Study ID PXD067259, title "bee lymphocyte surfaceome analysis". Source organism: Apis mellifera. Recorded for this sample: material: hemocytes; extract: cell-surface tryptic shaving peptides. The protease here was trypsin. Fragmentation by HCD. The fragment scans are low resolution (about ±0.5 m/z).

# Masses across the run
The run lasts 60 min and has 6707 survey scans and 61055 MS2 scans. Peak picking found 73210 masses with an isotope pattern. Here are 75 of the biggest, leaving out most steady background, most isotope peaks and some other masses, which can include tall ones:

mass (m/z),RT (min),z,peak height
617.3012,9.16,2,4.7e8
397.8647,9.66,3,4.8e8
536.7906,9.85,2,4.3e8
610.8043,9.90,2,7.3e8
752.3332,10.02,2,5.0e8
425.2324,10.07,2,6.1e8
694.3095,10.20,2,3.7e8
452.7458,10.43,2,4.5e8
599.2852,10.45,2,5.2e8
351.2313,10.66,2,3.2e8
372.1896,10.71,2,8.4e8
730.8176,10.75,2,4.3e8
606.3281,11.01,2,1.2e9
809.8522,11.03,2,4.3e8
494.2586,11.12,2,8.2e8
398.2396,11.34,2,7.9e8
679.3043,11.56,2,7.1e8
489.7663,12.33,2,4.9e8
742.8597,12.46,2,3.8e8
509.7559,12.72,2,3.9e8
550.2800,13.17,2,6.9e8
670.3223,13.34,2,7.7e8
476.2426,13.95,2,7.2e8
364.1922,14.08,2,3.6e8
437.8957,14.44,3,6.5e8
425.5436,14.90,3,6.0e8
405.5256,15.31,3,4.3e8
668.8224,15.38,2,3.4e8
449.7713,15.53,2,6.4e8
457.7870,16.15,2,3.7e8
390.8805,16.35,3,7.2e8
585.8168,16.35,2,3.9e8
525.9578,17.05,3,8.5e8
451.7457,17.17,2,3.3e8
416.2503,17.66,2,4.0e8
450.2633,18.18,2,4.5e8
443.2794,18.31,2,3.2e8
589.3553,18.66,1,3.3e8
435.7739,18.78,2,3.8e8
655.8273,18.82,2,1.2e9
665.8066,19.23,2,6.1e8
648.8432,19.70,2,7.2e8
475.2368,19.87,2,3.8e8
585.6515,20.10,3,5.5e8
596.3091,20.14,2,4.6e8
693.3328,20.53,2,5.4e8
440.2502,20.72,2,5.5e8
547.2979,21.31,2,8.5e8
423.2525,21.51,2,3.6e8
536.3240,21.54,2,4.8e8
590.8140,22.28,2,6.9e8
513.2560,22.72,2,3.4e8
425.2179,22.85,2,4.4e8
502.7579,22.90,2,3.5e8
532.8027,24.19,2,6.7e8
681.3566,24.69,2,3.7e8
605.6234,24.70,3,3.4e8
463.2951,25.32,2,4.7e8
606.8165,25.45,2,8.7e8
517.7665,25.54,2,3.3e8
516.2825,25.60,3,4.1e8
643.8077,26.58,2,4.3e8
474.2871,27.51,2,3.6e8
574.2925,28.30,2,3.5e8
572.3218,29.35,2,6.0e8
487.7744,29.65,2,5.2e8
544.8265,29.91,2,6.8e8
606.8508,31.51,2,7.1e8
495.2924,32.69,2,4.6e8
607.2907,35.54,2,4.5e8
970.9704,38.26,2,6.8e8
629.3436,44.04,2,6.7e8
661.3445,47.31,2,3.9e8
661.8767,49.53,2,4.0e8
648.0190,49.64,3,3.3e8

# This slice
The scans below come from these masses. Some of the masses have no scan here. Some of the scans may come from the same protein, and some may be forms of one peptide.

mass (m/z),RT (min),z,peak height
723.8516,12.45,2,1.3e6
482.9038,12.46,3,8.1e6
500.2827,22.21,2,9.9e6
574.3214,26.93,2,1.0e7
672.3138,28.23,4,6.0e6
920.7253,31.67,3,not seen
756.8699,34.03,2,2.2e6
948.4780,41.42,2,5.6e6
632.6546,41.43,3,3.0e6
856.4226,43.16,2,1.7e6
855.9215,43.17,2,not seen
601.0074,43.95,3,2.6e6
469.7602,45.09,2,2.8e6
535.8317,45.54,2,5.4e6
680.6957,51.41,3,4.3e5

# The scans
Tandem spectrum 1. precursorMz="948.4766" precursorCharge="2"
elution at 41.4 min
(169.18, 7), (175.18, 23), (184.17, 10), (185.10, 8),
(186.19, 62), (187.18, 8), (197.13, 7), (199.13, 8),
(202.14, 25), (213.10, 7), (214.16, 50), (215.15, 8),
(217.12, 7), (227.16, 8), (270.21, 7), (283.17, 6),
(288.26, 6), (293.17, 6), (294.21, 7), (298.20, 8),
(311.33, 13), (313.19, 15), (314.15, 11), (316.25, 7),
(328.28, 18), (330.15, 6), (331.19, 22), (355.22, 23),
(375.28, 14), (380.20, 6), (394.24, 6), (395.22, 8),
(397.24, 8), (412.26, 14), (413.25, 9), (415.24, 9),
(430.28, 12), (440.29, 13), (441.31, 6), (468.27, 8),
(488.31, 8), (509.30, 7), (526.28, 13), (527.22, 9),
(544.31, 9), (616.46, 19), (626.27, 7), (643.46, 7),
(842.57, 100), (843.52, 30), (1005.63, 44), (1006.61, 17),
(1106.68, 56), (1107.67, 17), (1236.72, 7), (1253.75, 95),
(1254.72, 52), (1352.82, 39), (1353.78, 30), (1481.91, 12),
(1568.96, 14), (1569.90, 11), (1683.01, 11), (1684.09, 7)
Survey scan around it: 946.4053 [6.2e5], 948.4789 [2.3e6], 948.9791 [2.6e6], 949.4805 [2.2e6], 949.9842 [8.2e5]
Ion assignments:
175.18 → y1
186.19 → a2
197.13 → b2-NH3
214.16 → b2
270.21 → y2-H2O
288.26 → y2
311.33 → b3-NH3
328.28 → b3
375.28 → y3
397.24 → b4-H2O
415.24 → b4
488.31 → y4
526.28 → b5-H2O
544.31 → b5
616.46 → y5
626.27 → b6-NH3
643.46 → b6
842.57 → y7
843.52 → y7 M+1
1005.63 → y8
1006.61 → y8 M+1
1106.68 → y9
1107.67 → y9 M+1
1236.72 → y10-NH3
1253.75 → y10
1254.72 → y10 M+1
1352.82 → y11
1353.78 → y11 M+1
1481.91 → y12
1568.96 → y13
1569.90 → y13 M+1
1683.01 → y14
1684.09 → y14 M+1
Likeliest peptide: NVNSEVFTYPEQISLR
Match confidence: 0.99
Protein: Acyl-CoA dehydrogenase family member 9, mitochondrial-like (LOC102654465, A0A7M7L0P2)

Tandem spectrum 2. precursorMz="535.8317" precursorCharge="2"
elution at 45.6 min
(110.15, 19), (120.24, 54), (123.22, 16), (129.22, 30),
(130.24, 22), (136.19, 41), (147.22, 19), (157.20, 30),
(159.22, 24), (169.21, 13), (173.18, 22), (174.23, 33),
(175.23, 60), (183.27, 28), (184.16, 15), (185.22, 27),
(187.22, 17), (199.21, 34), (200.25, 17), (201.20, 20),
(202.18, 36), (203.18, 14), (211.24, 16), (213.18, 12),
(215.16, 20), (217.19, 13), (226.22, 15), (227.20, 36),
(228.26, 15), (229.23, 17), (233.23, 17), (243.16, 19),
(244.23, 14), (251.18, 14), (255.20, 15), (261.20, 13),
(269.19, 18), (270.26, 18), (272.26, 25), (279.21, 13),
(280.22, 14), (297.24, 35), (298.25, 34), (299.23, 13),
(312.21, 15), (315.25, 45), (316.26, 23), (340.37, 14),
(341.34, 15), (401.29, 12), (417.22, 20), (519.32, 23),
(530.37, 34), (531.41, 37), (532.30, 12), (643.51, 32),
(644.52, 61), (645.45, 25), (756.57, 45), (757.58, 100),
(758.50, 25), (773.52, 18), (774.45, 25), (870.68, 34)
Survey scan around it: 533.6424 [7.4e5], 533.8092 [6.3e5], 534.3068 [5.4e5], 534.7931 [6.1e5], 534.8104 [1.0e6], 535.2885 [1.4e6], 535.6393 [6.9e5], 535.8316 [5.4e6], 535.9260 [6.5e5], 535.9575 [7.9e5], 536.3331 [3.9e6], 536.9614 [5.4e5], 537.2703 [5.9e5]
Ion assignments:
157.20 → y1-H2O
174.23 → a2
175.23 → y1
185.22 → b2-NH3
202.18 → b2
297.24 → b3-H2O
315.25 → b3
417.22 → y3
530.37 → y4
643.51 → y5
756.57 → y6
Likeliest peptide: NSILILLER
Match confidence: 0.99
Protein: Acyl-CoA dehydrogenase family member 9, mitochondrial-like (LOC102654465, A0A7M7L0P2)

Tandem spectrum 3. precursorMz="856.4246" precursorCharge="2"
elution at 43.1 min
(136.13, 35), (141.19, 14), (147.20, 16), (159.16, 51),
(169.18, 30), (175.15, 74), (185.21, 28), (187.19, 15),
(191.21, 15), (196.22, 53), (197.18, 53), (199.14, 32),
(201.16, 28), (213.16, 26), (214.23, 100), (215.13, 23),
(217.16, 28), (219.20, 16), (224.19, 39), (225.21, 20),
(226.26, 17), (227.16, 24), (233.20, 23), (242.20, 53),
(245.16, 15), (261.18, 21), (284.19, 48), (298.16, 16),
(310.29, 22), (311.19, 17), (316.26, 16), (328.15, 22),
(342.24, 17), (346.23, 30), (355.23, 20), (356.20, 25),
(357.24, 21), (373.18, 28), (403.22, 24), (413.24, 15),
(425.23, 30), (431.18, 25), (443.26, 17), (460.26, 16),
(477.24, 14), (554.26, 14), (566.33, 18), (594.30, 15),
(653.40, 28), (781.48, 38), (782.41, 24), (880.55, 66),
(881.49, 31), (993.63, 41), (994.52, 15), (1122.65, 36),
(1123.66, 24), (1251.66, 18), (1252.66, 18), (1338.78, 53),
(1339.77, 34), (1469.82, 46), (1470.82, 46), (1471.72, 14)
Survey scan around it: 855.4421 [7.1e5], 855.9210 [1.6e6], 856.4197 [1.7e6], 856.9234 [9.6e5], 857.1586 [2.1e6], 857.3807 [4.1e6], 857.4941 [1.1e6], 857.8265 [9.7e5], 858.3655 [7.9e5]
Ion assignments:
136.13 → imm Y
175.15 → y1
214.23 → a2
224.19 → b2-H2O
242.20 → b2
355.23 → b3-H2O
356.20 → b3-NH3
373.18 → b3
403.22 → y3
443.26 → b4-NH3
460.26 → b4
566.33 → y4
653.40 → y5
781.48 → y6
782.41 → y6 M+1
880.55 → y7
881.49 → y7 M+1
993.63 → y8
994.52 → y8 M+1
1122.65 → y9
1123.66 → y9 M+1
1251.66 → y10
1338.78 → y11
1339.77 → y11 M+1
1469.82 → y12
1470.82 → y12 M+1
Likeliest peptide: QLMSEEIVQSYIDR via the M+1 peak
Match confidence: 0.99
Protein: Fatty-acid amide hydrolase 2-B (LOC408742, A0A7M7R2S6)

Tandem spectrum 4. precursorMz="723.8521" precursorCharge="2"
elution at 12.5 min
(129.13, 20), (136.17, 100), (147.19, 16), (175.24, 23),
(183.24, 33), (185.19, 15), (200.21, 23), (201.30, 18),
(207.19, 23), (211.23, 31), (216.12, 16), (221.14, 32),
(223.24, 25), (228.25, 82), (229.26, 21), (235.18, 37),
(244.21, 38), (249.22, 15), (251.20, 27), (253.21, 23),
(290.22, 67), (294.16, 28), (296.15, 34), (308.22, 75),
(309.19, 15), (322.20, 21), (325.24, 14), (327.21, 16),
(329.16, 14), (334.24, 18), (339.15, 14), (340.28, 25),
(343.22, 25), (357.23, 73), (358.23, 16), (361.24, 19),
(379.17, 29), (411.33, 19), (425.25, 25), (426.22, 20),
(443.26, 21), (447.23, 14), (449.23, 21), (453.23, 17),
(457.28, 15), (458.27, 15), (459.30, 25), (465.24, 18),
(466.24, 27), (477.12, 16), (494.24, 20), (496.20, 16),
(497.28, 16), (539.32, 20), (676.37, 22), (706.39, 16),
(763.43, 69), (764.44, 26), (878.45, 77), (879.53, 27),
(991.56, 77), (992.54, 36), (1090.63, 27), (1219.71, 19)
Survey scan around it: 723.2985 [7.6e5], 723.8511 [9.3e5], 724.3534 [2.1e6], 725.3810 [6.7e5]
Ion assignments:
136.17 → imm Y
175.24 → y1
200.21 → a2
211.23 → b2-NH3
228.25 → b2
339.15 → b3-H2O
340.28 → b3-NH3
357.23 → b3
358.23 → b3 M+1
539.32 → y4
676.37 → y5
763.43 → y6
764.44 → y6 M+1
878.45 → y7
879.53 → y7 M+1
991.56 → y8
992.54 → y8 M+1
1090.63 → y9
1219.71 → y10
Likeliest peptide: LNEVIDSHSNYR
Match confidence: 0.99
Protein: Acyl-CoA dehydrogenase family member 9, mitochondrial-like (LOC102654465, A0A7M7L0P2)

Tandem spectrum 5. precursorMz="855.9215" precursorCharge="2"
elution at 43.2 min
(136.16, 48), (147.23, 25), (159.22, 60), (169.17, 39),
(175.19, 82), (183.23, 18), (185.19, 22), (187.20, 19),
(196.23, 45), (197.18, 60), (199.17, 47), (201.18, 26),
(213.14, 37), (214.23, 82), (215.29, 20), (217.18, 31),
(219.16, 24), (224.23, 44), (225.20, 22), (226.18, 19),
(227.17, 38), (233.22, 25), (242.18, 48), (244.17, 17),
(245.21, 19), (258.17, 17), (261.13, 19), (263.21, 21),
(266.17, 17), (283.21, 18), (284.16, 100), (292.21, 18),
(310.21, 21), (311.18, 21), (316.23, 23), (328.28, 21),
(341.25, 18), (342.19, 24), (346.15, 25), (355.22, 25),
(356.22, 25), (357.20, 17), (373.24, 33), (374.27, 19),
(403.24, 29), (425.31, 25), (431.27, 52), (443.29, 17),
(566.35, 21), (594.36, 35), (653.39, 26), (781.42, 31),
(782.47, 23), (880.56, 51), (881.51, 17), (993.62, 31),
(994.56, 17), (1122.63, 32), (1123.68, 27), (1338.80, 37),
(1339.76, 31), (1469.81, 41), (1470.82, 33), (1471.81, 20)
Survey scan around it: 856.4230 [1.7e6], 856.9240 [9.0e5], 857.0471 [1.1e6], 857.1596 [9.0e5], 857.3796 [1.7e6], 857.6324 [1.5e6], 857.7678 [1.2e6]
Ion assignments:
136.16 → imm Y
175.19 → y1
214.23 → a2
224.23 → b2-H2O
242.18 → b2
355.22 → b3-H2O
373.24 → b3
403.24 → y3
443.29 → b4-NH3
566.35 → y4
653.39 → y5
781.42 → y6
880.56 → y7
881.51 → y7 M+1
993.62 → y8
994.56 → y8 M+1
1122.63 → y9
1123.68 → y9 M+1
1338.80 → y11
1339.76 → y11 M+1
1469.81 → y12
1470.82 → y12 M+1
Likeliest peptide: QLMSEEIVQSYIDR
Match confidence: 0.99
Protein: Fatty-acid amide hydrolase 2-B (LOC408742, A0A7M7R2S6)

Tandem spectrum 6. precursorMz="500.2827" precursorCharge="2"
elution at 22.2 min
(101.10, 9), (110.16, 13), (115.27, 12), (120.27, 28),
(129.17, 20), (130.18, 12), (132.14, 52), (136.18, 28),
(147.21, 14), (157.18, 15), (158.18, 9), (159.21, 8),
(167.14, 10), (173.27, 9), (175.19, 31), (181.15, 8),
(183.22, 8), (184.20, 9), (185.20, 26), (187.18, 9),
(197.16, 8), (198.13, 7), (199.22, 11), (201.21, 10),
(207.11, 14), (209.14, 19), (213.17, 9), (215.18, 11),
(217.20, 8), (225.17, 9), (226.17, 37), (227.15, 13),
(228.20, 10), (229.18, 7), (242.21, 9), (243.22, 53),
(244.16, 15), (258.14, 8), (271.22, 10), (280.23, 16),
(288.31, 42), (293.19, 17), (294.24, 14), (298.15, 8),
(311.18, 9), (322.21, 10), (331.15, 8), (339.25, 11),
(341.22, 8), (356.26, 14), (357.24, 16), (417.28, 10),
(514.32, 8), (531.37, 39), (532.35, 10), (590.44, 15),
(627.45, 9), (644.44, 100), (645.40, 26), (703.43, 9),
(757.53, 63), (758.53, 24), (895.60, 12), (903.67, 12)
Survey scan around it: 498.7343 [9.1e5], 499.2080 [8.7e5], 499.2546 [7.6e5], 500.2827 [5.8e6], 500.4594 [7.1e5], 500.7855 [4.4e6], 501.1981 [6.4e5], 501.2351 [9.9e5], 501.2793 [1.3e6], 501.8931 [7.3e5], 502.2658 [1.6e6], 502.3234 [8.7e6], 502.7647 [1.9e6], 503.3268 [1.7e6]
Ion assignments:
157.18 → y1-H2O
175.19 → y1
215.18 → a2
225.17 → b2-H2O
226.17 → b2-NH3
243.22 → b2
271.22 → y2-NH3
288.31 → y2
339.25 → b3-NH3
356.26 → b3
417.28 → y3
514.32 → y4-NH3
531.37 → y4
532.35 → y4 M+1
627.45 → y5-NH3
644.44 → y5
645.40 → y5 M+1
757.53 → y6
758.53 → y6 M+1
Likeliest peptide: NQILNELR
Match confidence: 0.98
Protein: Acyl-CoA dehydrogenase family member 9, mitochondrial-like (LOC102654465, A0A7M7L0P2)

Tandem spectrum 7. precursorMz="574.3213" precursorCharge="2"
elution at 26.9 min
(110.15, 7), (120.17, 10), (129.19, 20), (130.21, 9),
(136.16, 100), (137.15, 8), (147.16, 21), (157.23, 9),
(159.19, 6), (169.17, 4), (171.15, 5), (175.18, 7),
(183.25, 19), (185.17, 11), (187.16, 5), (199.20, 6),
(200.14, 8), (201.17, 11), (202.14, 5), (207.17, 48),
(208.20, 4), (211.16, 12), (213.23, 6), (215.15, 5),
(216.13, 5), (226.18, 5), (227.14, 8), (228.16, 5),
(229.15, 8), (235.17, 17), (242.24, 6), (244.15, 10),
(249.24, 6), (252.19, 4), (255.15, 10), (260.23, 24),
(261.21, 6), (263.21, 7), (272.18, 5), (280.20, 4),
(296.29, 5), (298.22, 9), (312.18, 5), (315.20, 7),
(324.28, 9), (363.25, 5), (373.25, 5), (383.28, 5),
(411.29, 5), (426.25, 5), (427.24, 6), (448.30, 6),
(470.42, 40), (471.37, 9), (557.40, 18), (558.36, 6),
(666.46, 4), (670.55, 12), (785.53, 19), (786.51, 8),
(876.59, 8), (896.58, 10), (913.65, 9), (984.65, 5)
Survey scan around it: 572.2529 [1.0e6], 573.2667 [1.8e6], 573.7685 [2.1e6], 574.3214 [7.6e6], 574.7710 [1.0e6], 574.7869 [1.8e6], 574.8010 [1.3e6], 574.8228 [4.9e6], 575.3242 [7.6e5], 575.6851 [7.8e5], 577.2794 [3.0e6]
Ion assignments:
129.19 → y1-H2O
147.16 → y1
207.17 → a2
235.17 → b2
242.24 → y2-H2O
260.23 → y2
363.25 → b3
373.25 → y3
470.42 → y4
471.37 → y4 M+1
557.40 → y5
558.36 → y5 M+1
670.55 → y6
785.53 → y7
786.51 → y7 M+1
896.58 → y8-NH3
913.65 → y8
Likeliest peptide: YAQDLSPILK
Match confidence: 0.99
Protein: Fatty-acid amide hydrolase 2-B (LOC408742, A0A7M7R2S6)

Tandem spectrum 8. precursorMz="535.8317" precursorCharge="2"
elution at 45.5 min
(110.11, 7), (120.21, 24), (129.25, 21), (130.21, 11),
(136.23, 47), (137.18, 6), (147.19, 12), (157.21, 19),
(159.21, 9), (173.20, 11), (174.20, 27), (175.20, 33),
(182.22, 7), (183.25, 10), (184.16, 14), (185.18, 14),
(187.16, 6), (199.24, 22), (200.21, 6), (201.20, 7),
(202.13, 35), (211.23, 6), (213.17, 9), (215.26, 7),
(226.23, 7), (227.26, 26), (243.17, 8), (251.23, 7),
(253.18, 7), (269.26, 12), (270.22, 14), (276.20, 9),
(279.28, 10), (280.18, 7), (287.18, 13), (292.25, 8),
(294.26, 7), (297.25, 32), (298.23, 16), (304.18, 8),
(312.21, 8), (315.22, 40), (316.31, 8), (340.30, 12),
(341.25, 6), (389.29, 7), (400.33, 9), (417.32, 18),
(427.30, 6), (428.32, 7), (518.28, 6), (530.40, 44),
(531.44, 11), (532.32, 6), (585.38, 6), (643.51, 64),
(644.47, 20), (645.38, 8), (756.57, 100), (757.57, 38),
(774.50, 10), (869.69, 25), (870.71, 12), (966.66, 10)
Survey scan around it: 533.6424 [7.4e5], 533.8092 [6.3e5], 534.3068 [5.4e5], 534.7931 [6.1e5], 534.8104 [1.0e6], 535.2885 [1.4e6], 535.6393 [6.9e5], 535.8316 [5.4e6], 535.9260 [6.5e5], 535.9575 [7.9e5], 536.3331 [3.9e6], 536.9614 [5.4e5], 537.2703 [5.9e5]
The same precursor as scan 2 and at about the same time. Shared peaks include scan 2's b2, b3, y1, y3, y4, y5 and y6.
Ion assignments:
157.21 → y1-H2O
174.20 → a2
175.20 → y1
184.16 → b2-H2O
185.18 → b2-NH3
202.13 → b2
287.18 → a3 or y2-NH3
297.25 → b3-H2O
304.18 → y2
315.22 → b3
400.33 → y3-NH3 or a4
417.32 → y3
428.32 → b4
530.40 → y4
531.44 → y4 M+1
643.51 → y5
644.47 → y5 M+1
756.57 → y6
757.57 → y6 M+1
869.69 → y7
870.71 → y7 M+1
Likeliest peptide: NSILILLER
Match confidence: 0.99
Protein: Acyl-CoA dehydrogenase family member 9, mitochondrial-like (LOC102654465, A0A7M7L0P2)

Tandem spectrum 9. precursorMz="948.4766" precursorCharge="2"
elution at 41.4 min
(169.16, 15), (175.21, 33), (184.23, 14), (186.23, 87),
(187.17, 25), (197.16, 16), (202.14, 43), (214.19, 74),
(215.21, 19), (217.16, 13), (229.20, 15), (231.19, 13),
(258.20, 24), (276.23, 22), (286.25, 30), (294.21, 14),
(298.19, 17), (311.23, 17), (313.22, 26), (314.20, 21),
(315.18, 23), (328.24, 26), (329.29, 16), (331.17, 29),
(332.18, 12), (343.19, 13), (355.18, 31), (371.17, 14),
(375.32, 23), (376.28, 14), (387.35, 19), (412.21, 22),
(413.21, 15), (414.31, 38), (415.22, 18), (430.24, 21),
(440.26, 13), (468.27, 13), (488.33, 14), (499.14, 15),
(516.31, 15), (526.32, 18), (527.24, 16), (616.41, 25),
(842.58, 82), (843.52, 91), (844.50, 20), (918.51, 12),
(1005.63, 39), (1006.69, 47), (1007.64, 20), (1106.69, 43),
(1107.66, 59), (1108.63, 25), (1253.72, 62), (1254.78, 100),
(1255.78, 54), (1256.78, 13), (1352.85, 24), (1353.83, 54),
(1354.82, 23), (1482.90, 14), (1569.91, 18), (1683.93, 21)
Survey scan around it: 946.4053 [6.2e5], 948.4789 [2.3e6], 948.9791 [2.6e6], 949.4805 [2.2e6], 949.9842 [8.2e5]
Same precursor as scan 1 and at about the same time. Recurring here: scan 1's y3, y4, y5, y7, y8, y9, y10 and y11.
Ion assignments:
175.21 → y1
186.23 → a2
197.16 → b2-NH3
214.19 → b2
311.23 → b3-NH3
328.24 → b3
375.32 → y3
387.35 → a4
488.33 → y4
516.31 → a5
526.32 → b5-H2O
616.41 → y5
842.58 → y7
1005.63 → y8
1106.69 → y9
1253.72 → y10
1352.85 → y11
Likeliest peptide: NVNSEVFTYPEQISLR
Match confidence: 0.99
Protein: Acyl-CoA dehydrogenase family member 9, mitochondrial-like (LOC102654465, A0A7M7L0P2)

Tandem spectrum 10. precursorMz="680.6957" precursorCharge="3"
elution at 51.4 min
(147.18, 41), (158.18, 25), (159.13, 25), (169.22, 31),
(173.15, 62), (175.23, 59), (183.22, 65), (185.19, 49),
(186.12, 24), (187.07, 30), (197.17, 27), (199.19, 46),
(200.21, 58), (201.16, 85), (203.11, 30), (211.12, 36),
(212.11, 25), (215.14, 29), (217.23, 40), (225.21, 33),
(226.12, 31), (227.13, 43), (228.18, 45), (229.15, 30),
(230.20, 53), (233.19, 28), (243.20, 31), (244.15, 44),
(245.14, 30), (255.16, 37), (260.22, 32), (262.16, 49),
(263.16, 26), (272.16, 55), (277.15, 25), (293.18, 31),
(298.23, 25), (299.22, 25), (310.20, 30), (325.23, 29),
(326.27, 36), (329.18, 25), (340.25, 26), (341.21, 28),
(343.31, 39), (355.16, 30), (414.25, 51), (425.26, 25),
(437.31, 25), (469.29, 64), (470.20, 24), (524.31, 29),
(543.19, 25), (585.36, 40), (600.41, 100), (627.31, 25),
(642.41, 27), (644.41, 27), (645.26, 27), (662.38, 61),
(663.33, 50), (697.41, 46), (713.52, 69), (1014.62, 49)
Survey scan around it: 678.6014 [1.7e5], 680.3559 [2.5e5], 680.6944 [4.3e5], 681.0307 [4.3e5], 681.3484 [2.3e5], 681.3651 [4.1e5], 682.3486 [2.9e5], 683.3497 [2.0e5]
Ion assignments:
158.18 → y1-NH3
159.13 → imm W
175.23 → y1
200.21 → a2
228.18 → b2
272.16 → y2
325.23 → b3-H2O or y3-H2O
326.27 → b3-NH3 or y3-NH3
343.31 → y3
414.25 → y4
600.41 → y5
642.41 → b6
713.52 → y6
1014.62 → y9
Likeliest peptide: NLDEGLAEAISTIIWAAPR
Match confidence: 0.99
Protein: IST1 homolog (727141, A0A7M7H6P4)

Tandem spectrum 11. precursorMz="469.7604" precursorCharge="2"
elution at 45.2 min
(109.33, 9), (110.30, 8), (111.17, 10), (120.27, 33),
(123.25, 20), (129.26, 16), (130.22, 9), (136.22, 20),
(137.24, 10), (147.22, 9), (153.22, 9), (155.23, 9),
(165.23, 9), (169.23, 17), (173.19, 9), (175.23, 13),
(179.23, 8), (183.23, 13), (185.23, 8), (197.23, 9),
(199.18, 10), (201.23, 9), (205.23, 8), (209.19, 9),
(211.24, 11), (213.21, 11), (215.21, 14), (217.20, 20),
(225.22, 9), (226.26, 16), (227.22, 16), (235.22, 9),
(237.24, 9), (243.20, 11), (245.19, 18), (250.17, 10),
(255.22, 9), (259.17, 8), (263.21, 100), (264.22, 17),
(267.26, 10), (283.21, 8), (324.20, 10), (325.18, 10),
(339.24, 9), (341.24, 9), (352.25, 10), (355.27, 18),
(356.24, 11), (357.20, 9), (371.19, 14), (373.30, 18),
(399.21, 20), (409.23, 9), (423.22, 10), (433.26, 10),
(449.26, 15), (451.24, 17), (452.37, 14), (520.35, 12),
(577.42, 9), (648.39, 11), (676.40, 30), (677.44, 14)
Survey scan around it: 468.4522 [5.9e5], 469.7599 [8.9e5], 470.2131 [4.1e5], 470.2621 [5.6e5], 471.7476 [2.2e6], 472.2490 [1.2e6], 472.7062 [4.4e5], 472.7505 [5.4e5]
Ion assignments:
120.27 → imm F
209.19 → b2-NH3
226.26 → b2
245.19 → y2-H2O
263.21 → y2
355.27 → b3-H2O
373.30 → b3
520.35 → b4
577.42 → b5
676.40 → b6
677.44 → b6 M+1
Likeliest peptide: KPFFGVPF
Match confidence: 0.98
Protein: Fatty-acid amide hydrolase 2-B (LOC408742, A0A7M7R2S6)

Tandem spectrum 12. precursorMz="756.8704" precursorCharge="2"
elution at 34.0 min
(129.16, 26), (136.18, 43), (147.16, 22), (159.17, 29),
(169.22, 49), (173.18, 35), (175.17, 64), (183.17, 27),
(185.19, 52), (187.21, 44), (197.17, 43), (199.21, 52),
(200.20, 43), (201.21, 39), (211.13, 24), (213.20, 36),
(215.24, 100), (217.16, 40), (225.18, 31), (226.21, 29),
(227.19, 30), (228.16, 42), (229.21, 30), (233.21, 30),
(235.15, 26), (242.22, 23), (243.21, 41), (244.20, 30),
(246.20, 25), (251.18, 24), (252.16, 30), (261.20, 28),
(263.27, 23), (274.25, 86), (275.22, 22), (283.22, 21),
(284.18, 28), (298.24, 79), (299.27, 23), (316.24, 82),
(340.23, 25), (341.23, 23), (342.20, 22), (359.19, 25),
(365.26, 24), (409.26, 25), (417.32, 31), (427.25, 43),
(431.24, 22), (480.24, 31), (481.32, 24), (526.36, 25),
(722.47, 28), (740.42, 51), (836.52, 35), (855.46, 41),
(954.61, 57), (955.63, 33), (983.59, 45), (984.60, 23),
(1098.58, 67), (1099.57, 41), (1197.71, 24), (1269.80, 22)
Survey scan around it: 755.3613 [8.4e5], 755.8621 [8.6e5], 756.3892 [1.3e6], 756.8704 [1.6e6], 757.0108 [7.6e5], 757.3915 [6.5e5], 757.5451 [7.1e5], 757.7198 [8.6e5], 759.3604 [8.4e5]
Ion assignments:
159.17 → a2
169.22 → b2-H2O
175.17 → y1
187.21 → b2
228.16 → y2-H2O
246.20 → y2
298.24 → b3-H2O
316.24 → b3
359.19 → y3
722.47 → y6
836.52 → y7
983.59 → y8
984.60 → y8 M+1
1098.58 → y9
1099.57 → y9 M+1
1197.71 → y10
Likeliest peptide: VSEVDFNSEFIAR
Match confidence: 0.99
Protein: Multifunctional methyltransferase subunit TRM112-like protein (724794, A0A7M7FXR6)

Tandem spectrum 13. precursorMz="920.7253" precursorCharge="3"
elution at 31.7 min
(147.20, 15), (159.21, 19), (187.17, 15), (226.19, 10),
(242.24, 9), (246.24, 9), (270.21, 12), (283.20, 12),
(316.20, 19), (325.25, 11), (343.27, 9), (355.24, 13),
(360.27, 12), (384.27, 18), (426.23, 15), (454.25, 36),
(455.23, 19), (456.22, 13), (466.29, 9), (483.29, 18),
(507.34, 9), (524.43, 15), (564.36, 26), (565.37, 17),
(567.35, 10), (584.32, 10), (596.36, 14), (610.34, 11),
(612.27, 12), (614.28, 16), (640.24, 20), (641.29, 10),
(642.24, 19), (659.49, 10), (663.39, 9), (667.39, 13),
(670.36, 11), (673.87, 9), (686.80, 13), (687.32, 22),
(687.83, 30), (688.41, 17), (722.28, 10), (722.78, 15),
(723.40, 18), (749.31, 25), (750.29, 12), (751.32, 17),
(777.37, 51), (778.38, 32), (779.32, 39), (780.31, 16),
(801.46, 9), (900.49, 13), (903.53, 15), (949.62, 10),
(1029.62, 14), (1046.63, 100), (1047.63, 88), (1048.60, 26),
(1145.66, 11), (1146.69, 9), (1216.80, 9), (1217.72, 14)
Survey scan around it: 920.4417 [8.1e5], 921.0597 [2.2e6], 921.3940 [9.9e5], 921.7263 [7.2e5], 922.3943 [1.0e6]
Ion assignments: none made
Likeliest peptide: none found

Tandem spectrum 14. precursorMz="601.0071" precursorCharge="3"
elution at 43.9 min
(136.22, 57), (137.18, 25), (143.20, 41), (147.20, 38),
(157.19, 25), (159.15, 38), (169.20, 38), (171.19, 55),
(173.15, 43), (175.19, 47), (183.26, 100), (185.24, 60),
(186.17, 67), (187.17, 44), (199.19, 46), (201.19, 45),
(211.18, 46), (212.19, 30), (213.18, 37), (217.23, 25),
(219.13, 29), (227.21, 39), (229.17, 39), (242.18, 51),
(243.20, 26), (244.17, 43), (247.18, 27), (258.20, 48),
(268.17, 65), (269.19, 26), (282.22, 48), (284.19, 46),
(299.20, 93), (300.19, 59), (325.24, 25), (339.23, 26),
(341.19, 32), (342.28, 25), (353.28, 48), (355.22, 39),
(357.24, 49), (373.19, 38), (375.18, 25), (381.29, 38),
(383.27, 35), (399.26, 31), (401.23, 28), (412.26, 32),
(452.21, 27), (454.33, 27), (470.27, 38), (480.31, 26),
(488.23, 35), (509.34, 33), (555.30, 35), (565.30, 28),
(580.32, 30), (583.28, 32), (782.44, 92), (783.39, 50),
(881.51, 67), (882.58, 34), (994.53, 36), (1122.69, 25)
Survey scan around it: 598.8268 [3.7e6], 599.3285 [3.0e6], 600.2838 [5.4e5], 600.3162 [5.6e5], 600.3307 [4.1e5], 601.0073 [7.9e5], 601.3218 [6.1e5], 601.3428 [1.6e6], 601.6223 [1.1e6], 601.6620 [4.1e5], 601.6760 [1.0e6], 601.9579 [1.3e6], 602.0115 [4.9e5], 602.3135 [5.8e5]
Ion assignments:
157.19 → y1-H2O
175.19 → y1
186.17 → b2
299.20 → b3
375.18 → y10+++
401.23 → y3-NH3
509.34 → b5
555.30 → y4
782.44 → y7
783.39 → y7 M+1
881.51 → y8
882.58 → y8 M+1
994.53 → y9
1122.69 → y10
Likeliest peptide: QGLPIGIQIVGGLHQDR
Match confidence: 0.99
Protein: Fatty-acid amide hydrolase 2-B (LOC408742, A0A7M7R2S6)

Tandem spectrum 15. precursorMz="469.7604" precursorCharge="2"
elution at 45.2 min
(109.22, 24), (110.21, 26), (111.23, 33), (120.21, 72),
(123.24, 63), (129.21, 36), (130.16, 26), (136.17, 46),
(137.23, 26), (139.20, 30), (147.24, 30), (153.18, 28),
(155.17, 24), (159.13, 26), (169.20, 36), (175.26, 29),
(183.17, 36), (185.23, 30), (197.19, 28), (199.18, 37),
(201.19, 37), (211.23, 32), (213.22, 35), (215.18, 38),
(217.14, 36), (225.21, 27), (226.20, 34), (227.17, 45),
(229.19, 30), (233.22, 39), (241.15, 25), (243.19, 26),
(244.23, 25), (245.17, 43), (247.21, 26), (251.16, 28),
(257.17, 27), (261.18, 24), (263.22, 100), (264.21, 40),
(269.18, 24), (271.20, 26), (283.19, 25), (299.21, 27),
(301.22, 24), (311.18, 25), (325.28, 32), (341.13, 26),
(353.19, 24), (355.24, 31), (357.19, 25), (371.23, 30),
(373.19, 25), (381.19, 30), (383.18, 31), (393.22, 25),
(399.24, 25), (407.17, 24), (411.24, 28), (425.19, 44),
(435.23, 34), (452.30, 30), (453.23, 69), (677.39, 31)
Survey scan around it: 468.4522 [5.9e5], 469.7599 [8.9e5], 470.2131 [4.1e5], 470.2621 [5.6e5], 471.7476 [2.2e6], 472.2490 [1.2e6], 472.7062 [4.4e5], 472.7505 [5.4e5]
Ion assignments: none made
Likeliest peptide: no reliable match

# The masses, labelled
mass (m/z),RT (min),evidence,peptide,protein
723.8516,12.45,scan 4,LNEVIDSHSNYR,"Acyl-CoA dehydrogenase family member 9, mitochondrial-like (A0A7M7L0P2)"
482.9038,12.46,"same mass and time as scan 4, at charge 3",LNEVIDSHSNYR,"Acyl-CoA dehydrogenase family member 9, mitochondrial-like (A0A7M7L0P2)"
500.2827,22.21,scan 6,NQILNELR,"Acyl-CoA dehydrogenase family member 9, mitochondrial-like (A0A7M7L0P2)"
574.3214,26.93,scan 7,YAQDLSPILK,Fatty-acid amide hydrolase 2-B (A0A7M7R2S6)
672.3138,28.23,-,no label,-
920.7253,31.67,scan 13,no label,-
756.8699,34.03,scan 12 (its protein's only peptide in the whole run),VSEVDFNSEFIAR,Multifunctional methyltransferase subunit TRM112-like protein (A0A7M7FXR6) (rests on one peptide)
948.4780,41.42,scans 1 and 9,NVNSEVFTYPEQISLR,"Acyl-CoA dehydrogenase family member 9, mitochondrial-like (A0A7M7L0P2)"
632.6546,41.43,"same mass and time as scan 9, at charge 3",NVNSEVFTYPEQISLR,"Acyl-CoA dehydrogenase family member 9, mitochondrial-like (A0A7M7L0P2)"
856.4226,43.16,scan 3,QLMSEEIVQSYIDR via the M+1 peak,Fatty-acid amide hydrolase 2-B (A0A7M7R2S6)
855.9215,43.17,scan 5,QLMSEEIVQSYIDR,Fatty-acid amide hydrolase 2-B (A0A7M7R2S6)
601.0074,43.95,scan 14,QGLPIGIQIVGGLHQDR,Fatty-acid amide hydrolase 2-B (A0A7M7R2S6)
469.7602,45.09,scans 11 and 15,KPFFGVPF,Fatty-acid amide hydrolase 2-B (A0A7M7R2S6)
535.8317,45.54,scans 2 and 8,NSILILLER,"Acyl-CoA dehydrogenase family member 9, mitochondrial-like (A0A7M7L0P2)"
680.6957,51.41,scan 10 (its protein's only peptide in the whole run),NLDEGLAEAISTIIWAAPR,IST1 homolog (A0A7M7H6P4) (rests on one peptide)

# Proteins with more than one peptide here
- Scans 1, 2, 4, 6, 8 and 9: 4 peptides of Acyl-CoA dehydrogenase family member 9, mitochondrial-like (LOC102654465, A0A7M7L0P2). These scans cover residues 25-36, 61-76, 102-109 and 510-518 of its 621 residues.
- Scans 3, 5, 7, 11 and 14: 4 peptides of Fatty-acid amide hydrolase 2-B (LOC408742, A0A7M7R2S6). These scans cover residues 69-82, 127-134, 282-291 and 497-513 of its 536 residues.